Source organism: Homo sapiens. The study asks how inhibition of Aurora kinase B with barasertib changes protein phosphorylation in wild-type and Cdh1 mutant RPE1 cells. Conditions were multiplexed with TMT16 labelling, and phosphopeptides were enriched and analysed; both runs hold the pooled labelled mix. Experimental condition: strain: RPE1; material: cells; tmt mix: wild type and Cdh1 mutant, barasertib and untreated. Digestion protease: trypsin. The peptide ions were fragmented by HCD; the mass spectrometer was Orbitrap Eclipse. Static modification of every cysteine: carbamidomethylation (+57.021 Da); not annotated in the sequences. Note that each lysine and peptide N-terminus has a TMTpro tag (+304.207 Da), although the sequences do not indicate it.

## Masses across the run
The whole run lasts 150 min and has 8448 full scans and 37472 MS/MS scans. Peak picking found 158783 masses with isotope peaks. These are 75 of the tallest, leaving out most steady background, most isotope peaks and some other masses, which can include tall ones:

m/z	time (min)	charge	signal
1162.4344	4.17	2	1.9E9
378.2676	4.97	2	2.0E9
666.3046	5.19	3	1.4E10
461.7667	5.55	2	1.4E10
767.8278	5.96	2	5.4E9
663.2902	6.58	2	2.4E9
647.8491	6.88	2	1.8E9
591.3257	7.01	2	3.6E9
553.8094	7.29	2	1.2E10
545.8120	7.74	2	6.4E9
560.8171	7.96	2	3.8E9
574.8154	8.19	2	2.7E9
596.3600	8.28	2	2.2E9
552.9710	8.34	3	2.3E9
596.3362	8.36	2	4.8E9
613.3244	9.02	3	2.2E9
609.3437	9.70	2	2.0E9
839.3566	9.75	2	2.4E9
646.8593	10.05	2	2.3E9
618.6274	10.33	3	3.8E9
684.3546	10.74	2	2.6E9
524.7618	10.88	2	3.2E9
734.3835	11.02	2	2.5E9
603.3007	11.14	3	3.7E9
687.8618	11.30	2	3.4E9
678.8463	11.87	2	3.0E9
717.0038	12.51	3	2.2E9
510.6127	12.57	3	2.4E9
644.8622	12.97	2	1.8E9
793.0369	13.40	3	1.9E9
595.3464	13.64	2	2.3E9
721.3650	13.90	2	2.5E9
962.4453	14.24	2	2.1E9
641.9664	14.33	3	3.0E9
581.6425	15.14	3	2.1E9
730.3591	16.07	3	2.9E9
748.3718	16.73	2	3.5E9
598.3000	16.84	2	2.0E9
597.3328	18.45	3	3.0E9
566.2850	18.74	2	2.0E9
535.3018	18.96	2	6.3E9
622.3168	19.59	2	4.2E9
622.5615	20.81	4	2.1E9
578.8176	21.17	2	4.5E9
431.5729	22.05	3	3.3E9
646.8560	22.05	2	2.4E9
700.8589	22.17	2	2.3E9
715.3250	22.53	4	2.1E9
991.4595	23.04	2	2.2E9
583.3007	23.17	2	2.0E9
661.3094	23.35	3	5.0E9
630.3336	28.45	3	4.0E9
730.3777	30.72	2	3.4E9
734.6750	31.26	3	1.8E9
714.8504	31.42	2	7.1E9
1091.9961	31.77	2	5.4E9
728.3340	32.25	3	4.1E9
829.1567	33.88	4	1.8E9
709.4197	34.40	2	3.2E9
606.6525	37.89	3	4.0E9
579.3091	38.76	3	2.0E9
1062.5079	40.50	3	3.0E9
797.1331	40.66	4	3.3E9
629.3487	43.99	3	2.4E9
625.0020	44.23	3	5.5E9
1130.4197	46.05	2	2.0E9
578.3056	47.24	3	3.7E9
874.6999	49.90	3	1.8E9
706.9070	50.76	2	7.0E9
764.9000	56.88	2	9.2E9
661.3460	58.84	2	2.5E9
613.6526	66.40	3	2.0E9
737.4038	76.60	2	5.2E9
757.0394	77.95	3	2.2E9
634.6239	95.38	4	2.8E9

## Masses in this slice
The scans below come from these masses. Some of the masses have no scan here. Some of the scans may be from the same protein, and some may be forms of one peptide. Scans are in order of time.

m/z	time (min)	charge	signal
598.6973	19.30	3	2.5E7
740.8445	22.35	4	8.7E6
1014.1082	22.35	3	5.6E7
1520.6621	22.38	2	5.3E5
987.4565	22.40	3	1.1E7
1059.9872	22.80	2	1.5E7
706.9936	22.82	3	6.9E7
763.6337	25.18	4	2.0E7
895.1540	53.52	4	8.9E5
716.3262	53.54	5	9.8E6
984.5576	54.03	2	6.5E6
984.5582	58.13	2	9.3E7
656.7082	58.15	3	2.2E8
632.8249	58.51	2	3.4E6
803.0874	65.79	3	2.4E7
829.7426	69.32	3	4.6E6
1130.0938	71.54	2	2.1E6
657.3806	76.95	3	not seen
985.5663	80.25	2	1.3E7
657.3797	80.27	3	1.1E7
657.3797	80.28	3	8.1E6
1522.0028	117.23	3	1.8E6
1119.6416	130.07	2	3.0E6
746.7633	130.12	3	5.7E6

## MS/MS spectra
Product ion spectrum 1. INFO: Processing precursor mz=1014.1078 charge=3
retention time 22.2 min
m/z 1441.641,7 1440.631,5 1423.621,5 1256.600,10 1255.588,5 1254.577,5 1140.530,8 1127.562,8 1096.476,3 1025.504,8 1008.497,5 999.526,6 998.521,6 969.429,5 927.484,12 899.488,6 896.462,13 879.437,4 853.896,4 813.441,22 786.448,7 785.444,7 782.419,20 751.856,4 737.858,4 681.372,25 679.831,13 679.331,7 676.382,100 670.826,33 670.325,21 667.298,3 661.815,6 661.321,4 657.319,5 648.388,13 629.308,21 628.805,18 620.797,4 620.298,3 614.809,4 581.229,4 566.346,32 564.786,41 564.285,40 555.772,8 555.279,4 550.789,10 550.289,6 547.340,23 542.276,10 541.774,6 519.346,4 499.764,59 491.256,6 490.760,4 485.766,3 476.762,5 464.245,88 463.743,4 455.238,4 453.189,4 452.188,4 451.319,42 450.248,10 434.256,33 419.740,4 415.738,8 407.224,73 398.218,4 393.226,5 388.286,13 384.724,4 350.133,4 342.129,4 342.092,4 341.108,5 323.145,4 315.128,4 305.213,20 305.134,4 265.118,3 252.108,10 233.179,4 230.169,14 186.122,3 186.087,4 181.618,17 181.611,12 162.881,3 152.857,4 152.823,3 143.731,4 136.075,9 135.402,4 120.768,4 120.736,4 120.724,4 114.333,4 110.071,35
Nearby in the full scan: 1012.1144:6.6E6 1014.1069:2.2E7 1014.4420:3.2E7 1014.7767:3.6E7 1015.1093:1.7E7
Match: ELEHNAEET[+79.9663]YGENDENTDDK (fairly confident); else ELEHNAEETY[+79.9663]GENDENTDDK (doubtful)
The site of the modification is ambiguous.
Peak assignments (first sequence): imm H (110.071); imm Y (136.075); internal NA (186.087); internal HN (252.108); tag ion (305.213); internal NAE (315.128); internal HNA (323.145); internal YGE (350.133); b4-H2O^2 (398.218); b4^2 (407.224); b1 (434.256); y1 (451.319); internal EHNA (452.188); b5-H2O^2 (455.238); b5^2 (464.245); b6-H2O^2 (490.760); b6^2 (499.764); a2 (519.346); b2 (547.340); b7-H2O^2 (555.279); b7-NH3^2 (555.772); b7^2 (564.285); b7^2+i (564.786); y2 (566.346); b8-NH3^2 (620.298); b8-NH3^2+i (620.797); b8^2 (628.805); b8^2+i (629.308); a3 (648.388); b9-H3PO4^2 (670.325); b9-H3PO4^2+i (670.826); b3 (676.382); y3 (681.372); b10-H3PO4^2 (751.856); y4 (782.419); a4 (785.444); b4 (813.441); y5-NH3 (879.437); y5 (896.462); a5 (899.488); b5 (927.484); b6 (998.521); b6+i (999.526); y6 (1025.504); b7 (1127.562); y7 (1140.530); y8 (1254.577); y8+i (1255.588); b8 (1256.600); y10-NH3 (1423.621); y10 (1440.631); y10+i (1441.641)

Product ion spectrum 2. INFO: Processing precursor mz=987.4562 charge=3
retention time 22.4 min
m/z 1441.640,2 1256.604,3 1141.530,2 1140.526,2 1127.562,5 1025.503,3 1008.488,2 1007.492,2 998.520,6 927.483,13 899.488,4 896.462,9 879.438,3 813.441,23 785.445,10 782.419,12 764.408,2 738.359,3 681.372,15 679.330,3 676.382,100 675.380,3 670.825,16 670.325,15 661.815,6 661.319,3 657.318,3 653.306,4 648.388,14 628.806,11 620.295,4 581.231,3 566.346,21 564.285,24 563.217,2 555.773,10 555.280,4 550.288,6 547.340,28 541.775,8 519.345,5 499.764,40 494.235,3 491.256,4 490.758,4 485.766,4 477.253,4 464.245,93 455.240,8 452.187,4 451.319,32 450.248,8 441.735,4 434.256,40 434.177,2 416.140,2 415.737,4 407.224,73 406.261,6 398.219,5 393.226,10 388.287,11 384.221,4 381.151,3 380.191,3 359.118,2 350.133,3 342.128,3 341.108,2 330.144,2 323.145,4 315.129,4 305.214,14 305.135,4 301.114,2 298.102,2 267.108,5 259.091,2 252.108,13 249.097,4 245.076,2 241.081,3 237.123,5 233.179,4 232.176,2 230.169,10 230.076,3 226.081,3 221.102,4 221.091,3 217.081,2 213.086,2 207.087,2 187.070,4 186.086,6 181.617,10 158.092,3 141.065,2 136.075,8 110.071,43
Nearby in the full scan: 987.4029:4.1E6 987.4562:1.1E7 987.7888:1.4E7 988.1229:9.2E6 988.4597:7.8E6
Compared with scan 1, the neutral mass is about 79.95 Da lighter. The peaks in common include that scan's b8^2, y1, y2, y3, y4, y5, y6 and y7.
Match: ELEHNAEETYGENDENTDDK (confident)
Peak assignments: imm H (110.071); imm Y (136.075); internal NA-CO (158.092); internal NA (186.086); internal GE (187.070); internal TD (217.081); internal YG (221.091); internal ND (230.076); internal EE-H2O (241.081); internal DE (245.076); internal EH-H2O (249.097); internal HN (252.108); internal EE (259.091); internal EH (267.108); internal GEN (301.114); tag ion (305.214); internal NAE (315.129); internal HNA (323.145); internal END-H2O (341.108); internal YGE (350.133); internal END (359.118); internal LEH (380.191); internal EHN (381.151); b4-H2O^2 (398.219); a1 (406.261); b4^2 (407.224); internal GEND (416.140); b1 (434.256); y1 (451.319); internal EHNA (452.187); b5-H2O^2 (455.240); b5^2 (464.245); b6-H2O^2 (490.758); b6-H2O^2+i (491.256); internal LEHN (494.235); b6^2 (499.764); a2 (519.345); b2 (547.340); b7-H2O^2 (555.280); b7-NH3^2 (555.773); b7^2 (564.285); y2 (566.346); b8-NH3^2 (620.295); b8^2 (628.806); a3 (648.388); b9-H2O^2 (670.325); b9-H2O^2+i (670.825); b3 (676.382); b9^2 (679.330); y3 (681.372); y4-H2O (764.408); y4 (782.419); a4 (785.445); b4 (813.441); y5-NH3 (879.438); y5 (896.462); a5 (899.488); b5 (927.483); b6 (998.520); y6-H2O (1007.492); y6-H2O+i (1008.488); y6 (1025.503); b7 (1127.562); y7 (1140.526); y7+i (1141.530); b8 (1256.604)

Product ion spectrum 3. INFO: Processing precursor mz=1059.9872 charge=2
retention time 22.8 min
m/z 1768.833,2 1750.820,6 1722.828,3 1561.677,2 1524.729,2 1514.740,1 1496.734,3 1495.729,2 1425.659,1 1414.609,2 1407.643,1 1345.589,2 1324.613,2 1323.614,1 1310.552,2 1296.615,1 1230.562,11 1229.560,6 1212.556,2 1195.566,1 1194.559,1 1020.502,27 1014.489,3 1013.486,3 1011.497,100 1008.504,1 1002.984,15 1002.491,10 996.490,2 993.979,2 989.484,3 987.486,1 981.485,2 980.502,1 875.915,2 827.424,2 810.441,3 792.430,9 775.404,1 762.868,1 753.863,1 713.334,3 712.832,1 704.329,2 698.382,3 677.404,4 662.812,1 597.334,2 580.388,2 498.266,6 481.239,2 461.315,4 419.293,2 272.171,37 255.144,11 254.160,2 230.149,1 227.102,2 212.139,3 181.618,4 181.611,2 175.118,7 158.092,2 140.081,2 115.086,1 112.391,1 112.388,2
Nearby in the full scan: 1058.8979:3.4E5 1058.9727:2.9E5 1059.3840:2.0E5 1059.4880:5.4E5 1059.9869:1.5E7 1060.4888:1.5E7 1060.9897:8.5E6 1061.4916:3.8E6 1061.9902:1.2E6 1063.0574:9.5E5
Match: RFS[+79.9663]DSEGEETVPEPR (fairly confident)
Peak assignments: y1-NH3 (158.092); y1 (175.118); y2-H2O (254.160); y2-NH3 (255.144); y2 (272.171); b1 (461.315); y4-NH3 (481.239); y4 (498.266); a2 (580.388); y5 (597.334); b3-H3PO4 (677.404); y6 (698.382); b10-H3PO4^2 (712.832); b4-H3PO4 (792.430); y7 (827.424); b6-H3PO4 (1008.504); y9 (1013.486); y9+i (1014.489); b8-H3PO4 (1194.559); b8-H3PO4+i (1195.566); y11 (1229.560); b9-H3PO4 (1323.614); b9-H3PO4+i (1324.613)

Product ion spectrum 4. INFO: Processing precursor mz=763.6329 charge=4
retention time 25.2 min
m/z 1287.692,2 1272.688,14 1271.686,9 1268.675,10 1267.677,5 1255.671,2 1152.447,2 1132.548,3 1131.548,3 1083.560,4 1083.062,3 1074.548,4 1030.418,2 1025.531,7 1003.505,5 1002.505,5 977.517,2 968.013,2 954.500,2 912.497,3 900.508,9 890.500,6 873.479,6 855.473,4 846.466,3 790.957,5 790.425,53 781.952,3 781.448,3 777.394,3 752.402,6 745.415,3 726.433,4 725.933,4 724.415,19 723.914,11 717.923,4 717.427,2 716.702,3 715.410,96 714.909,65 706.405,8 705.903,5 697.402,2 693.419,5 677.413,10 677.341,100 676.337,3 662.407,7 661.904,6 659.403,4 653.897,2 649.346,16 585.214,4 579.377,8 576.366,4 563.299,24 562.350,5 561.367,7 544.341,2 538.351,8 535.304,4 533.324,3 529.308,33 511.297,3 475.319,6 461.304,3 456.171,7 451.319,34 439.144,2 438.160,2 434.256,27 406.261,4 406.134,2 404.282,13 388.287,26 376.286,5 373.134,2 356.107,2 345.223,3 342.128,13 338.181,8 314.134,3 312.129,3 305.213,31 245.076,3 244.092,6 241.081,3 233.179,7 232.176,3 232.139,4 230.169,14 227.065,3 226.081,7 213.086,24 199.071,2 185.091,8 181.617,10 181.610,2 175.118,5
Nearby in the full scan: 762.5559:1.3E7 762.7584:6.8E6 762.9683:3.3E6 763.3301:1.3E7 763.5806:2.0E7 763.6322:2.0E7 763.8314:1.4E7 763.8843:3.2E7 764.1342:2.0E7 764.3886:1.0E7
Match: EENLPDENEEQKQS[+79.9663]NQK (confident)
Peak assignments: tag ion (305.213); internal PDE (342.128); internal ENE (373.134); a1 (406.261); b1 (434.256); y1 (451.319); internal PDEN (456.171); a2 (535.304); y2-H2O (561.367); y2-NH3 (562.350); b2 (563.299); y2 (579.377); internal PDENE (585.214); a3 (649.346); y6-H3PO4^2 (661.904); y6-H3PO4^2+i (662.407); b3 (677.341); y3 (693.419); y7-H3PO4^2 (725.933); y7-H3PO4^2+i (726.433); b4 (790.425); y5-H3PO4 (890.500); b6 (1002.505); b6+i (1003.505); b7 (1131.548); b7+i (1132.548)

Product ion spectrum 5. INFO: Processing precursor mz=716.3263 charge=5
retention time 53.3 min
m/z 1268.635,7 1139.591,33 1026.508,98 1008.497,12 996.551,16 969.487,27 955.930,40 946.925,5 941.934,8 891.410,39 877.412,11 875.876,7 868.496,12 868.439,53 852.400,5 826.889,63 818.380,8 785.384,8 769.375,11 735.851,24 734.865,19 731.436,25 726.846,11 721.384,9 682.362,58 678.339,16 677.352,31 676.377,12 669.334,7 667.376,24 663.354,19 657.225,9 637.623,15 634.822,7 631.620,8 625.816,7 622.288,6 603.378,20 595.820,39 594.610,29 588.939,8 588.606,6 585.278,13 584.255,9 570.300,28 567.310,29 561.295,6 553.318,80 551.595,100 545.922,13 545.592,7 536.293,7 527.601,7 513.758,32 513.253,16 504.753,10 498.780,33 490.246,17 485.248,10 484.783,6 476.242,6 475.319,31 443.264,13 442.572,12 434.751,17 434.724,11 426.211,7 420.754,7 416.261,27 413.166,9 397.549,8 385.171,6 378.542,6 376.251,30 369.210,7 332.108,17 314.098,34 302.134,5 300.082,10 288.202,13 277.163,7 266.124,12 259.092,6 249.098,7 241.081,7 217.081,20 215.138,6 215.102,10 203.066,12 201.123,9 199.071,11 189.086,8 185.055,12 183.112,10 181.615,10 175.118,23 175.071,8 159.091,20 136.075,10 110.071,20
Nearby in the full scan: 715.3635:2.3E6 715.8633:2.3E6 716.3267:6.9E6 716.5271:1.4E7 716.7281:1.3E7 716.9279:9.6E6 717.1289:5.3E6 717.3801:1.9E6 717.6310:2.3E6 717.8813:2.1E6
Match: AVQQHQHGYDS[+79.9663]DEEVDSELGTWEHQLR (confident)
Peak assignments: imm H (110.071); imm Y (136.075); imm W (159.091); internal DS-CO (175.071); y1 (175.118); internal DS-H2O (185.055); internal SE-CO (189.086); internal SE-H2O (199.071); internal DS (203.066); internal VD (215.102); internal SE (217.081); internal EE-H2O (241.081); internal EE (259.092); internal QH (266.124); y4^2 (277.163); y2 (288.202); internal VDS (302.134); internal DSE-H2O (314.098); internal DSE (332.108); b1 (376.251); b7^3 (378.542); b8^3 (397.549); y3 (416.261); y6-NH3^2 (426.211); y6^2 (434.724); b5^2 (434.751); b2 (475.319); y7-H2O^2 (476.242); y7^2 (485.248); b10^3 (490.246); b6^2 (498.780); y8-H2O^2 (504.753); y8^2 (513.758); y4-NH3 (536.293); y4 (553.318); y9-H2O^2 (561.295); b7^2 (567.310); y9^2 (570.300); b12^3 (584.255); b8^2 (595.820); b3 (603.378); y10-H2O^2 (625.816); y10^2 (634.822); y11-H2O^2 (669.334); b9^2 (677.352); y11^2 (678.339); y5 (682.362); y12-H2O^2 (726.846); b4 (731.436); b10^2 (734.865); y12^2 (735.851); b11-H3PO4^2 (769.375); y13^2 (785.384); b12-H3PO4^2 (826.889); y6 (868.439); b5 (868.496); b12^2 (875.876); b13-H3PO4^2 (891.410); b14-H3PO4^2 (955.930); y7 (969.487); b6 (996.551); y8-H2O (1008.497); y8 (1026.508); y9 (1139.591); y10 (1268.635)

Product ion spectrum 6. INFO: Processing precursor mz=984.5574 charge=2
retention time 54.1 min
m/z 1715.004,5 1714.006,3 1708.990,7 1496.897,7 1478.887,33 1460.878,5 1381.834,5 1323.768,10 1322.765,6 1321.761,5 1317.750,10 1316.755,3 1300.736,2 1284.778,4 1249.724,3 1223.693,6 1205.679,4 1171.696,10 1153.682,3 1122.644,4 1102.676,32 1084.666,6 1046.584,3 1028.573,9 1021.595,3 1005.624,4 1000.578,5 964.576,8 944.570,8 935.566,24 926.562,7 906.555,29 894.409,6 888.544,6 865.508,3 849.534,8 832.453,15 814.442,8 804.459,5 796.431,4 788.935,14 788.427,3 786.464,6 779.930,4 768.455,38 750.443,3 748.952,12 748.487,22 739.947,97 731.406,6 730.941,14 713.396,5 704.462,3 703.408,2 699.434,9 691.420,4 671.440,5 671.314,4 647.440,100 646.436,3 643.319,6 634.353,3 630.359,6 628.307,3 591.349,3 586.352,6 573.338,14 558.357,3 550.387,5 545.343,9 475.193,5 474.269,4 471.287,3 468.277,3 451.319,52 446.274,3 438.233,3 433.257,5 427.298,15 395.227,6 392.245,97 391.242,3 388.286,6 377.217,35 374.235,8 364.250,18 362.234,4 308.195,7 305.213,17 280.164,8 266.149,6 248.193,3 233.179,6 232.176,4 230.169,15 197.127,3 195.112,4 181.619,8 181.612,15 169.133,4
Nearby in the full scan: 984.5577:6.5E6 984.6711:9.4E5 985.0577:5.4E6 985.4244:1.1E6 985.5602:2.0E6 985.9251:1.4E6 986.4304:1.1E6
Match: SPPLS[+79.9663]PVGTTPVK (confident)
Peak assignments: internal PV-CO (169.133); internal PP (195.112); internal PV (197.127); tag ion (305.213); internal PPL (308.195); a1 (364.250); b1 (392.245); y1 (451.319); b2-H2O (471.287); internal PPLS[+79.9663] (475.193); y2 (550.387); a3 (558.357); b3 (586.352); y3 (647.440); internal PPLS[+79.9663]PV (671.314); a4 (671.440); y11-H3PO4^2 (691.420); b4 (699.434); y11-H2O^2 (731.406); y12-H3PO4^2 (739.947); y4 (748.487); b5-H3PO4 (768.455); y12-H2O^2 (779.930); y12^2 (788.935); y5 (849.534); b6-H3PO4 (865.508); y6-H2O (888.544); y6 (906.555); parent-H3PO4^2 (935.566); b7-H3PO4 (964.576); y7 (1005.624); b8-H3PO4 (1021.595); y8-H2O (1084.666); y8 (1102.676); b9-H3PO4 (1122.644); y9-H3PO4 (1171.696); b10-H3PO4 (1223.693); y10-H3PO4 (1284.778); y11-H3PO4 (1381.834); y12-H3PO4 (1478.887)

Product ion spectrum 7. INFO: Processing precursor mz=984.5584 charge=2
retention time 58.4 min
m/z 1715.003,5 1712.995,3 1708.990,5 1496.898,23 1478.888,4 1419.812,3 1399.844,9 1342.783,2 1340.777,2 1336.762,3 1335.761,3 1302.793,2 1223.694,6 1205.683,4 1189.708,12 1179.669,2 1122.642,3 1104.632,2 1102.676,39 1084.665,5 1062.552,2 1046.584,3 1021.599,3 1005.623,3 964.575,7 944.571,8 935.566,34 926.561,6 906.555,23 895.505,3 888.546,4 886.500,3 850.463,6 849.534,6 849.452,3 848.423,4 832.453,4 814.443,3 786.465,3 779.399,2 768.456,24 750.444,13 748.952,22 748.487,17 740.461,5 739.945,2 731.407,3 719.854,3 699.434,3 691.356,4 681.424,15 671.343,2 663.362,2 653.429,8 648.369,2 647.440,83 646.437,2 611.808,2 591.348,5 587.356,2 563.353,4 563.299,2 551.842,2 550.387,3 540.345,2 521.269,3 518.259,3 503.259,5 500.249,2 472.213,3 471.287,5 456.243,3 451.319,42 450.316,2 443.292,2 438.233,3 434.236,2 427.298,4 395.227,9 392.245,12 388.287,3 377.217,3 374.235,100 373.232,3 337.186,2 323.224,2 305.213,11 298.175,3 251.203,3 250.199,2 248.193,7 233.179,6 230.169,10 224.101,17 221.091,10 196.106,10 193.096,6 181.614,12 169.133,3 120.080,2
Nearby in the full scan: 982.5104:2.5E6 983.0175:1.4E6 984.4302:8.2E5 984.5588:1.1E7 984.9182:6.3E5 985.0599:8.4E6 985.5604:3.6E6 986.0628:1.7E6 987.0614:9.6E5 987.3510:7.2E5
Same precursor as scan 6, but 4 min later. A modification may sit on another residue here, which would move the fragments between the two sites. Shared peaks include that scan's y1, y2, y3, y4, y5, y6, y7 and y8.
Match: S[+79.9663]PPLSPVGTTPVK (confident)
Peak assignments: internal PLS (298.175); tag ion (305.213); internal PPLS (395.227); y1 (451.319); internal PVGTT (456.243); b2-H3PO4 (471.287); b1 (472.213); y2 (550.387); y8^2 (551.842); internal PPLSPV (591.348); y3 (647.440); b4-H3PO4 (681.424); y12-H2O^2 (739.945); y4 (748.487); y12^2 (748.952); b5-H3PO4 (768.456); b4 (779.399); b5-H2O (848.423); y5 (849.534); y6-H2O (888.546); y6 (906.555); parent-H3PO4^2 (935.566); b7-H3PO4 (964.575); y7 (1005.623); b8-H3PO4 (1021.599); b7 (1062.552); y8-H2O (1084.665); y8 (1102.676); b9-H3PO4 (1122.642); y9 (1189.708); b10-H3PO4 (1223.694); y10 (1302.793); y11 (1399.844); b12-H3PO4 (1419.812); y12-H2O (1478.888); y12 (1496.898)

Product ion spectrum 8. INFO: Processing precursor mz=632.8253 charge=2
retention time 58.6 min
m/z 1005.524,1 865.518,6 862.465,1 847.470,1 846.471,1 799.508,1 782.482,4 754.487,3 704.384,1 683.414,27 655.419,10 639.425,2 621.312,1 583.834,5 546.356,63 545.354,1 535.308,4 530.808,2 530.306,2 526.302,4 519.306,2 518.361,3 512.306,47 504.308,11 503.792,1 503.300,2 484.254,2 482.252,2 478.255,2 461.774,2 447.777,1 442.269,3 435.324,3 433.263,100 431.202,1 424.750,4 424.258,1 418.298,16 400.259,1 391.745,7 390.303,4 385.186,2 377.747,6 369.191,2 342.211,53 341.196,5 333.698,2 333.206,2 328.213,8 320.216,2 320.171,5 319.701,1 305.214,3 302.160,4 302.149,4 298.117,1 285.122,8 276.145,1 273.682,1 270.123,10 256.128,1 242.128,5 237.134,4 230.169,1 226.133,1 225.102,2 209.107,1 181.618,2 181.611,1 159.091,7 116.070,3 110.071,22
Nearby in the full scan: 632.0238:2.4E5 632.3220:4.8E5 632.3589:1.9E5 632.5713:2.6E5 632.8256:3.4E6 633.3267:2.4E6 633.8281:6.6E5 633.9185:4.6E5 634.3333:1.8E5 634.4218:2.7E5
Match: IQHVT[+79.9663]WP (confident)
Peak assignments: imm H (110.071); y1 (116.070); imm W (159.091); internal HV (237.134); y2 (302.149); tag ion (305.214); y3-H3PO4 (385.186); a1 (390.303); b4^2 (391.745); b1 (418.298); b5-H3PO4^2 (433.263); b5^2 (482.252); y4-H3PO4 (484.254); a2 (518.361); b6-H3PO4^2 (526.302); b2 (546.356); parent-H3PO4^2 (583.834); y5-H3PO4 (621.312); a3 (655.419); b3 (683.414); a4 (754.487); b4 (782.482); b5-H3PO4 (865.518)

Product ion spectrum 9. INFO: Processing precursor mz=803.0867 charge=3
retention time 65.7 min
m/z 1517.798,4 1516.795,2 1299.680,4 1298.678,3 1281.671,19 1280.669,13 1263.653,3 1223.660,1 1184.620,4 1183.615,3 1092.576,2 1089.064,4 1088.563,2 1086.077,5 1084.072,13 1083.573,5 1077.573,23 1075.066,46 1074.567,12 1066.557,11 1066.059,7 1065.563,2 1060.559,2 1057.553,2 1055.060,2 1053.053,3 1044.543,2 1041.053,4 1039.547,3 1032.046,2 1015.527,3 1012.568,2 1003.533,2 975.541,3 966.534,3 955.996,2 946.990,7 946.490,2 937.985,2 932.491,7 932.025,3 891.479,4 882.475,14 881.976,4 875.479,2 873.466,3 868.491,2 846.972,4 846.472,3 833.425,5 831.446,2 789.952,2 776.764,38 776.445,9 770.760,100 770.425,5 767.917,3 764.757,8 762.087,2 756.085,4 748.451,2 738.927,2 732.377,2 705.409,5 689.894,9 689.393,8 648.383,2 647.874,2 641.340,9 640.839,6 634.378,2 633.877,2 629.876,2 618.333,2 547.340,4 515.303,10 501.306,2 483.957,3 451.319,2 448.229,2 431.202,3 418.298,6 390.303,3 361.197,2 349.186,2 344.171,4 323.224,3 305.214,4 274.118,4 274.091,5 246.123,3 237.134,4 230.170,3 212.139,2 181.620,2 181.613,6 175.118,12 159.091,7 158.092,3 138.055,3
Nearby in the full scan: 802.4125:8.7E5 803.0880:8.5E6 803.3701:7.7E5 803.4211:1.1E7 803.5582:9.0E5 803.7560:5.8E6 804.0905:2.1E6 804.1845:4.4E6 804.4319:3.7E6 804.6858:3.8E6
Match: LETGAPRPPAT[+79.9663]VTNAVSWR (confident)
Peak assignments: y1-NH3 (158.092); imm W (159.091); y1 (175.118); tag ion (305.214); y2-NH3 (344.171); y2 (361.197); a1 (390.303); b1 (418.298); y3-NH3 (431.202); y3 (448.229); b7^2 (515.303); b2 (547.340); y5 (618.333); y12-H3PO4^2 (640.839); y12-H3PO4^2+i (641.340); b10^2 (647.874); b3 (648.383); b11-H3PO4^2 (689.393); b11-H3PO4^2+i (689.894); b4 (705.409); y6 (732.377); b12-H3PO4^2 (738.927); a5 (748.451); parent-H3PO4^3 (770.425); b5 (776.445); y16-H3PO4^2 (831.446); y7 (833.425); b14-H3PO4^2 (846.472); b14-H3PO4^2+i (846.972); y8 (932.491); y18-H3PO4^2 (946.490); b7-NH3 (1012.568); y9-H3PO4 (1015.527); y11-H3PO4 (1183.615); y12-H3PO4 (1280.669); y12-H3PO4+i (1281.671)

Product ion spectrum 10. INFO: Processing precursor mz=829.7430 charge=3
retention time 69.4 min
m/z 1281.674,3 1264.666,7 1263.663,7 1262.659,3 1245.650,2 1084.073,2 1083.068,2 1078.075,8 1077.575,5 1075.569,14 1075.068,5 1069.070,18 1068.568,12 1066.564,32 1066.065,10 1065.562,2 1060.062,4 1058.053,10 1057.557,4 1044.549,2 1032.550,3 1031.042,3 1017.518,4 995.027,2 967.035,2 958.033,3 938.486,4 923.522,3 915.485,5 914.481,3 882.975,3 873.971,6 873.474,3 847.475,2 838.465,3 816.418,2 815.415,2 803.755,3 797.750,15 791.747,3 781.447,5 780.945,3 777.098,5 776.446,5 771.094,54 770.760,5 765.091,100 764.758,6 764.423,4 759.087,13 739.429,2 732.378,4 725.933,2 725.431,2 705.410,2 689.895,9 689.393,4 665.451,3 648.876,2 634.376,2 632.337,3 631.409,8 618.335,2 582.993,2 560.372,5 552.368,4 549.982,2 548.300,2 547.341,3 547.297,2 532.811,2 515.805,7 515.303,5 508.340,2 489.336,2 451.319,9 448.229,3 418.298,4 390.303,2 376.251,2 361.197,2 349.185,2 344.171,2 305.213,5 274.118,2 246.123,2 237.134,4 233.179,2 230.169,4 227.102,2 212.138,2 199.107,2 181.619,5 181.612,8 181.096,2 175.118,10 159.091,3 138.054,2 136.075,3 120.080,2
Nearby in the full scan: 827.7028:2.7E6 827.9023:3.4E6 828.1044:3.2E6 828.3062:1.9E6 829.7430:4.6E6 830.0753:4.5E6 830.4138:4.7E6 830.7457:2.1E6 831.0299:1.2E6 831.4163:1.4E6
Against scan 9, this peptide measures about 79.97 Da heavier. Shared peaks include scan 9's b4, b5, b7^2, y1, y2, y3, y5 and y6.
Match: LETGAPRPPAT[+79.9663]VT[+79.9663]NAVSWR (fairly confident)
Peak assignments: imm W (159.091); y1 (175.118); tag ion (305.213); y2-NH3 (344.171); y2 (361.197); a1 (390.303); b1 (418.298); y3 (448.229); b7^2 (515.303); y4 (547.297); b2 (547.341); y5 (618.335); b11-H3PO4^2 (689.393); b4 (705.410); y6 (732.378); b5 (776.446); y7-H3PO4 (815.415); y7-H3PO4+i (816.418); y8-H3PO4 (914.481)

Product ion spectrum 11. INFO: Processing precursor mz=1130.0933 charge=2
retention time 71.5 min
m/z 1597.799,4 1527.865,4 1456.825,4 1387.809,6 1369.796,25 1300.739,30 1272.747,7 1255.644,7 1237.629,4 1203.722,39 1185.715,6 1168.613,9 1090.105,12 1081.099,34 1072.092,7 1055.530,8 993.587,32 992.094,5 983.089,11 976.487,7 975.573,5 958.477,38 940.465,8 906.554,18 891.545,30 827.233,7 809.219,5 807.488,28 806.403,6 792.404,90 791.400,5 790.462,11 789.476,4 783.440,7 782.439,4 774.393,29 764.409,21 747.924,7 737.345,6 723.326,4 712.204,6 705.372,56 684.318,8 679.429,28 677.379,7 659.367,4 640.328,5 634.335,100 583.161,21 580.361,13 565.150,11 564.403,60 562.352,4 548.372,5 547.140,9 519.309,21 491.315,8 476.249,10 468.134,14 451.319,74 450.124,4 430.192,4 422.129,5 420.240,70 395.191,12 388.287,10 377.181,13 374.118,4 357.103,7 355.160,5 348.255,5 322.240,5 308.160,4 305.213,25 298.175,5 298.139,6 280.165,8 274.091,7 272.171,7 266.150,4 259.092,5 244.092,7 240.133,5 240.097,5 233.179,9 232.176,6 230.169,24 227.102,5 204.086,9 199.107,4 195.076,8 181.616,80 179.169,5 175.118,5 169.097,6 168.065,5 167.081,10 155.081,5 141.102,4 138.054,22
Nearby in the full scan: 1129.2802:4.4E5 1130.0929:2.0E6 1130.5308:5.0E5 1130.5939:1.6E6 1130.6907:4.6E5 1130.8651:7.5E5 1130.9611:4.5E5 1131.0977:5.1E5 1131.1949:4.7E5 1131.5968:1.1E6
Match: DVDASPS[+79.9663]PLSVQDLK (confident)
Peak assignments: internal QD (244.092); internal PLS-H2O (280.165); internal PLS (298.175); tag ion (305.213); b1 (420.240); internal SVQD (430.192); y1 (451.319); a2 (491.315); b2 (519.309); y2 (564.403); b3 (634.335); internal PLSVQD (640.328); a4 (677.379); y3 (679.429); b4 (705.372); a5 (764.409); b5-H2O (774.393); y4-H2O (789.476); y4-NH3 (790.462); b5 (792.404); y4 (807.488); y5 (906.554); b7-H3PO4 (958.477); y6-H2O (975.573); y6 (993.587); b8-H3PO4 (1055.530); parent-H3PO4^2 (1081.099); b9-H3PO4 (1168.613); y8-H2O (1185.715); y8 (1203.722); b10-H3PO4 (1255.644); y9-H3PO4 (1272.747); y10-H3PO4 (1369.796); y11-H3PO4 (1456.825); y12-H3PO4 (1527.865); b13-H3PO4 (1597.799)

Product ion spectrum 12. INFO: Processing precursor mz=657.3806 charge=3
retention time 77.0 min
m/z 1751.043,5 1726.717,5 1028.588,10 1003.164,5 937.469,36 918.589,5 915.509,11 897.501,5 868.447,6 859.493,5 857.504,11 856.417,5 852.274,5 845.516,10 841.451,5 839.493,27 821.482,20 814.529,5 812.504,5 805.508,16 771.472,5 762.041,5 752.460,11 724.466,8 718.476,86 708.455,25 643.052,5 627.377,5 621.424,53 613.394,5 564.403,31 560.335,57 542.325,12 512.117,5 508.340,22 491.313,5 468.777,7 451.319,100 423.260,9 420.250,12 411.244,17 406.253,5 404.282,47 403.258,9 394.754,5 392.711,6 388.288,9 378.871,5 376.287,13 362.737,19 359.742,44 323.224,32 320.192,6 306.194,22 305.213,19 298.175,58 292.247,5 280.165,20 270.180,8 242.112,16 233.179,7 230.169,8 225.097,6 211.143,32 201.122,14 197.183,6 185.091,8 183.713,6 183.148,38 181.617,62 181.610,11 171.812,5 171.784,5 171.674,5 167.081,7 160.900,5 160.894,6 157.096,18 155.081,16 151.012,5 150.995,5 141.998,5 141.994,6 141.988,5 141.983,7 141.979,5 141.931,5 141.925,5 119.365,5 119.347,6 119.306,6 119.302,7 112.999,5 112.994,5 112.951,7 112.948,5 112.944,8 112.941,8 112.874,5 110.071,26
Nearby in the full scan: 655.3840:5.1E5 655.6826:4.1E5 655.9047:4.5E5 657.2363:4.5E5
Match: VSS[+79.9663]PLSPLSPGIK (confident)
Peak assignments: internal SPG (242.112); internal PLS-H2O (280.165); internal PLS (298.175); tag ion (305.213); y4^2 (359.742); a1 (376.287); y5^2 (403.258); b1 (404.282); y1 (451.319); b2 (491.313); b3-H3PO4 (560.335); y2 (564.403); y3 (621.424); y4 (718.476); y5 (805.508); b6-H3PO4 (857.504); b5 (868.447); y6 (918.589); b6-H2O (937.469)

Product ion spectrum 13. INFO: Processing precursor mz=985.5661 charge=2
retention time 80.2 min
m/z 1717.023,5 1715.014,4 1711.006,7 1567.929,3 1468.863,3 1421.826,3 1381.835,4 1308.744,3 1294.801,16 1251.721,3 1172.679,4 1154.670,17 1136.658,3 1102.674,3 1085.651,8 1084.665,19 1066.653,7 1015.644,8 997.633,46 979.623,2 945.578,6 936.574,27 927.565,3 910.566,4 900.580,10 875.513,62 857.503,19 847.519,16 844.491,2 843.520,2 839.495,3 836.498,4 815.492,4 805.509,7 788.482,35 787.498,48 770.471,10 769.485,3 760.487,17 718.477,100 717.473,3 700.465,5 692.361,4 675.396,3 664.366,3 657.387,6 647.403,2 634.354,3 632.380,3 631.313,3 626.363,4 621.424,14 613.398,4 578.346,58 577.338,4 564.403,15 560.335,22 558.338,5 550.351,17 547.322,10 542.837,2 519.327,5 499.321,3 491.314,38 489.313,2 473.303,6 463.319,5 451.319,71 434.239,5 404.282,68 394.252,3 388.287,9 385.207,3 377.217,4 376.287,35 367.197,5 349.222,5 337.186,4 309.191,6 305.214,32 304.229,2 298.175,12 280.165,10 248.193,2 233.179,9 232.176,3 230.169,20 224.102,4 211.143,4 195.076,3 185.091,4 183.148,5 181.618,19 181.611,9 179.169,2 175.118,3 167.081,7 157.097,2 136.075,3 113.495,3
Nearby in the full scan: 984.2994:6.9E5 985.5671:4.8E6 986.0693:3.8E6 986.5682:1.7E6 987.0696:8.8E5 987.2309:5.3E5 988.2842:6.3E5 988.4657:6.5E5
Same neutral mass as scan 12, at another charge, but 3 min later. A modification may sit on another residue here, which would move the fragments between the two sites. Recurring here: that scan's b1, b2, y1, y2, y3 and y4.
Match: VSSPLSPLS[+79.9663]PGIK (confident)
Peak assignments: internal SP-CO (157.097); internal SP-H2O (167.081); internal PL-CO (183.148); internal SP (185.091); internal PL (211.143); internal SPL-H2O (280.165); internal SPL (298.175); tag ion (305.214); a1 (376.287); internal SSPL (385.207); b1 (404.282); y1 (451.319); a2 (463.319); b2-H2O (473.303); b2 (491.314); y7-H3PO4^2 (499.321); y8-H3PO4^2 (542.837); a3 (550.351); b3-H2O (560.335); y2 (564.403); b3 (578.346); y3 (621.424); a4 (647.403); b4-H2O (657.387); b4 (675.396); y4-H2O (700.465); y4 (718.477); a5 (760.487); b5-H2O (770.471); y5-H3PO4 (787.498); b5 (788.482); a6 (847.519); b6-H2O (857.503); b6 (875.513); y6-H3PO4 (900.580); parent-H3PO4^2 (936.574); y7-H3PO4 (997.633); y8-H3PO4 (1084.665); b8 (1085.651); b9-H3PO4 (1154.670); b10-H3PO4 (1251.721); y10-H3PO4 (1294.801); b11-H3PO4 (1308.744); y11-H3PO4 (1381.835); b12-H3PO4 (1421.826); y12-H3PO4 (1468.863)

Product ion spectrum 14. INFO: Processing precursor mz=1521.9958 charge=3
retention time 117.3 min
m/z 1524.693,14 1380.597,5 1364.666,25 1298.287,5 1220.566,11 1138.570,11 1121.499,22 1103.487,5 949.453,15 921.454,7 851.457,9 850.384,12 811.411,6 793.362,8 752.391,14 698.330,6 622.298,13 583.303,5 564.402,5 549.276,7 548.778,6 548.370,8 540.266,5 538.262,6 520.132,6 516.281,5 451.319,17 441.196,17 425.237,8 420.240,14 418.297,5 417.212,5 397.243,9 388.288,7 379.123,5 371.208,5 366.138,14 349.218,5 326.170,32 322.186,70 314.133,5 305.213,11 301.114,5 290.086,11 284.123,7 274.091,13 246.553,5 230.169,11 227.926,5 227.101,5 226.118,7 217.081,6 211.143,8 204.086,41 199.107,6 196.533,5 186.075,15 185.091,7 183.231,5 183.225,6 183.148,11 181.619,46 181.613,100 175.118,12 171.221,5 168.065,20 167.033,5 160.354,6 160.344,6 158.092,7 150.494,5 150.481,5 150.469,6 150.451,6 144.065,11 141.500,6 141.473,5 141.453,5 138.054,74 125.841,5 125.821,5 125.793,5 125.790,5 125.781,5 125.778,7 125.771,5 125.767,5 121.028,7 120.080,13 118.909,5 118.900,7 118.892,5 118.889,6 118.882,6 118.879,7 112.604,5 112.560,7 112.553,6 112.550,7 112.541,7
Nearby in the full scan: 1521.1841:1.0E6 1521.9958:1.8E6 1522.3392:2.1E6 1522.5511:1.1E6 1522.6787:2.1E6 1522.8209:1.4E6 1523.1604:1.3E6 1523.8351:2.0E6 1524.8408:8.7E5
Match: DSDGNGVGDVCEDDFDN[+0.9840]DAVVDPLDVCPESAEVTLTDFR (fairly confident)
Peak assignments: imm F (120.080); y1-NH3 (158.092); y1 (175.118); tag ion (305.213); internal PES (314.133); y2 (322.186); internal DPL (326.170); b1 (420.240); internal VDPL (425.237); internal DPLD (441.196); internal CEDD (520.132); y4 (538.262); b3 (622.298); y6 (752.391); b5 (793.362); b6 (850.384); y7 (851.457); a7 (921.454); b7 (949.453); b9-H2O (1103.487); b9 (1121.499); y10 (1138.570); b10 (1220.566); y12 (1364.666); b11 (1380.597); y13 (1524.693)

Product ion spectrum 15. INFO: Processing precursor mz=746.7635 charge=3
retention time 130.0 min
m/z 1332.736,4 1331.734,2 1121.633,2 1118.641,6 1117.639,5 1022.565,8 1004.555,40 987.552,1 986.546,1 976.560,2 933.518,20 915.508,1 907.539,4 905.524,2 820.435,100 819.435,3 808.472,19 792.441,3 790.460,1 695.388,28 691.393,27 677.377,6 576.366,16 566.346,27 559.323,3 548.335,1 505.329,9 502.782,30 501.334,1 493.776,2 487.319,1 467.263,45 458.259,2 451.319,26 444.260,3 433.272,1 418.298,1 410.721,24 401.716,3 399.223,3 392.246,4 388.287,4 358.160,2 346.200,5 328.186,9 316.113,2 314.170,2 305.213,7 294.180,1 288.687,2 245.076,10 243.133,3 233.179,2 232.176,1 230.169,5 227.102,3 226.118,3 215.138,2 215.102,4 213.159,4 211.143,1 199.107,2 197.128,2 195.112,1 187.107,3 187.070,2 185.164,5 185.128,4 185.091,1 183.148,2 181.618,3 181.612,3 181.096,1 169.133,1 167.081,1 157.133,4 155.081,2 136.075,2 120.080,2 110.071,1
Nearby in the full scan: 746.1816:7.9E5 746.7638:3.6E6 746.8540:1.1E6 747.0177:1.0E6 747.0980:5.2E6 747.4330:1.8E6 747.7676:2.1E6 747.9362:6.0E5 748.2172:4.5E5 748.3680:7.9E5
Match: SLADELALVDVLEDK (confident)
Peak assignments: internal LA-CO (157.133); internal LA (185.128); internal LV-CO (185.164); internal AD (187.070); internal VD-CO (187.107); internal LV (213.159); internal VD (215.102); internal EL-CO (215.138); internal EL (243.133); internal DE (245.076); tag ion (305.213); internal ELA (314.170); internal ADE (316.113); internal LVD (328.186); internal DEL (358.160); b1 (392.246); internal ALVD (399.223); y1 (451.319); b2-H2O (487.319); y6-H2O^2 (502.782); b2 (505.329); y2-H2O (548.335); y2 (566.346); b3 (576.366); y3-H2O (677.377); b4 (691.393); y3 (695.388); y4-H2O (790.460); a5 (792.441); y4 (808.472); b5 (820.435); a6 (905.524); y5 (907.539); b6-H2O (915.508); b6 (933.518); a7 (976.560); b7-H2O (986.546); b7-H2O+i (987.552); b7 (1004.555); y6 (1022.565); b8 (1117.639); b8+i (1118.641); y7 (1121.633); b10 (1331.734)

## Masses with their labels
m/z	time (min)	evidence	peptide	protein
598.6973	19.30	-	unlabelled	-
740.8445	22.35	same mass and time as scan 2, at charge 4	ELEHNAEETYGENDENTDDK	GOLIM4
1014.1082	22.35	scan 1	ELEHNAEET[+79.9663]YGENDENTDDK (site uncertain)	GOLIM4
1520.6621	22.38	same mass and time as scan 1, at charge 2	ELEHNAEET[+79.9663]YGENDENTDDK (site uncertain)	GOLIM4
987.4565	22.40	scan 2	ELEHNAEETYGENDENTDDK	GOLIM4
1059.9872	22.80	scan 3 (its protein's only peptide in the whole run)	RFS[+79.9663]DSEGEETVPEPR	CLN3 (rests on one peptide)
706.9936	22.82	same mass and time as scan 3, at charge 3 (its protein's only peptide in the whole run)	RFS[+79.9663]DSEGEETVPEPR	CLN3 (rests on one peptide)
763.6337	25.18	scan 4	EENLPDENEEQKQS[+79.9663]NQK	GOLIM4
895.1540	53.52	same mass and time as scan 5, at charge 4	AVQQHQHGYDS[+79.9663]DEEVDSELGTWEHQLR	SUGP1
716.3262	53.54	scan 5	AVQQHQHGYDS[+79.9663]DEEVDSELGTWEHQLR	SUGP1
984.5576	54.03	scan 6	SPPLS[+79.9663]PVGTTPVK	C2orf49
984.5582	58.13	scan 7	S[+79.9663]PPLSPVGTTPVK	C2orf49
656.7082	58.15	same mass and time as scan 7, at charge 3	S[+79.9663]PPLSPVGTTPVK	C2orf49
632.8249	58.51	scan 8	IQHVT[+79.9663]WP	C2orf49
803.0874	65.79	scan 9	LETGAPRPPAT[+79.9663]VTNAVSWR	AP1M1
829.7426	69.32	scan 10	LETGAPRPPAT[+79.9663]VT[+79.9663]NAVSWR	AP1M1
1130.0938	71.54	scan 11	DVDASPS[+79.9663]PLSVQDLK	SUGP1
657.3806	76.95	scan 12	VSS[+79.9663]PLSPLSPGIK	CTTNBP2NL
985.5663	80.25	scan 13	VSSPLSPLS[+79.9663]PGIK	CTTNBP2NL
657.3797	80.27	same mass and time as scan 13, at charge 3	VSSPLSPLS[+79.9663]PGIK	CTTNBP2NL
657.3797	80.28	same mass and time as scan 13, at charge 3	VSSPLSPLS[+79.9663]PGIK	CTTNBP2NL
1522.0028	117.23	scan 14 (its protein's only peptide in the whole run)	DSDGNGVGDVCEDDFDN[+0.9840]DAVVDPLDVCPESAEVTLTDFR	THBS3 (rests on one peptide)
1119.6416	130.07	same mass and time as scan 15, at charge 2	SLADELALVDVLEDK	LDHB
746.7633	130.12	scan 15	SLADELALVDVLEDK	LDHB

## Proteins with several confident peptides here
- Scans 1, 2 and 4: 2 peptides of Golgi integral membrane protein 4 (GOLIM4, O00461). These scans cover residues 570-586 and 632-651 of its 696 residues.
- Scans 5 and 11: 2 peptides of SURP and G-patch domain-containing protein 1 (SUGP1, Q8IWZ8). These scans cover residues 405-419 and 475-501 of its 645 residues.
- Scans 6, 7 and 8: 2 peptides of Ashwin (C2orf49, Q9BVC5). These scans cover residues 189-201 and 226-232 of its 232 residues.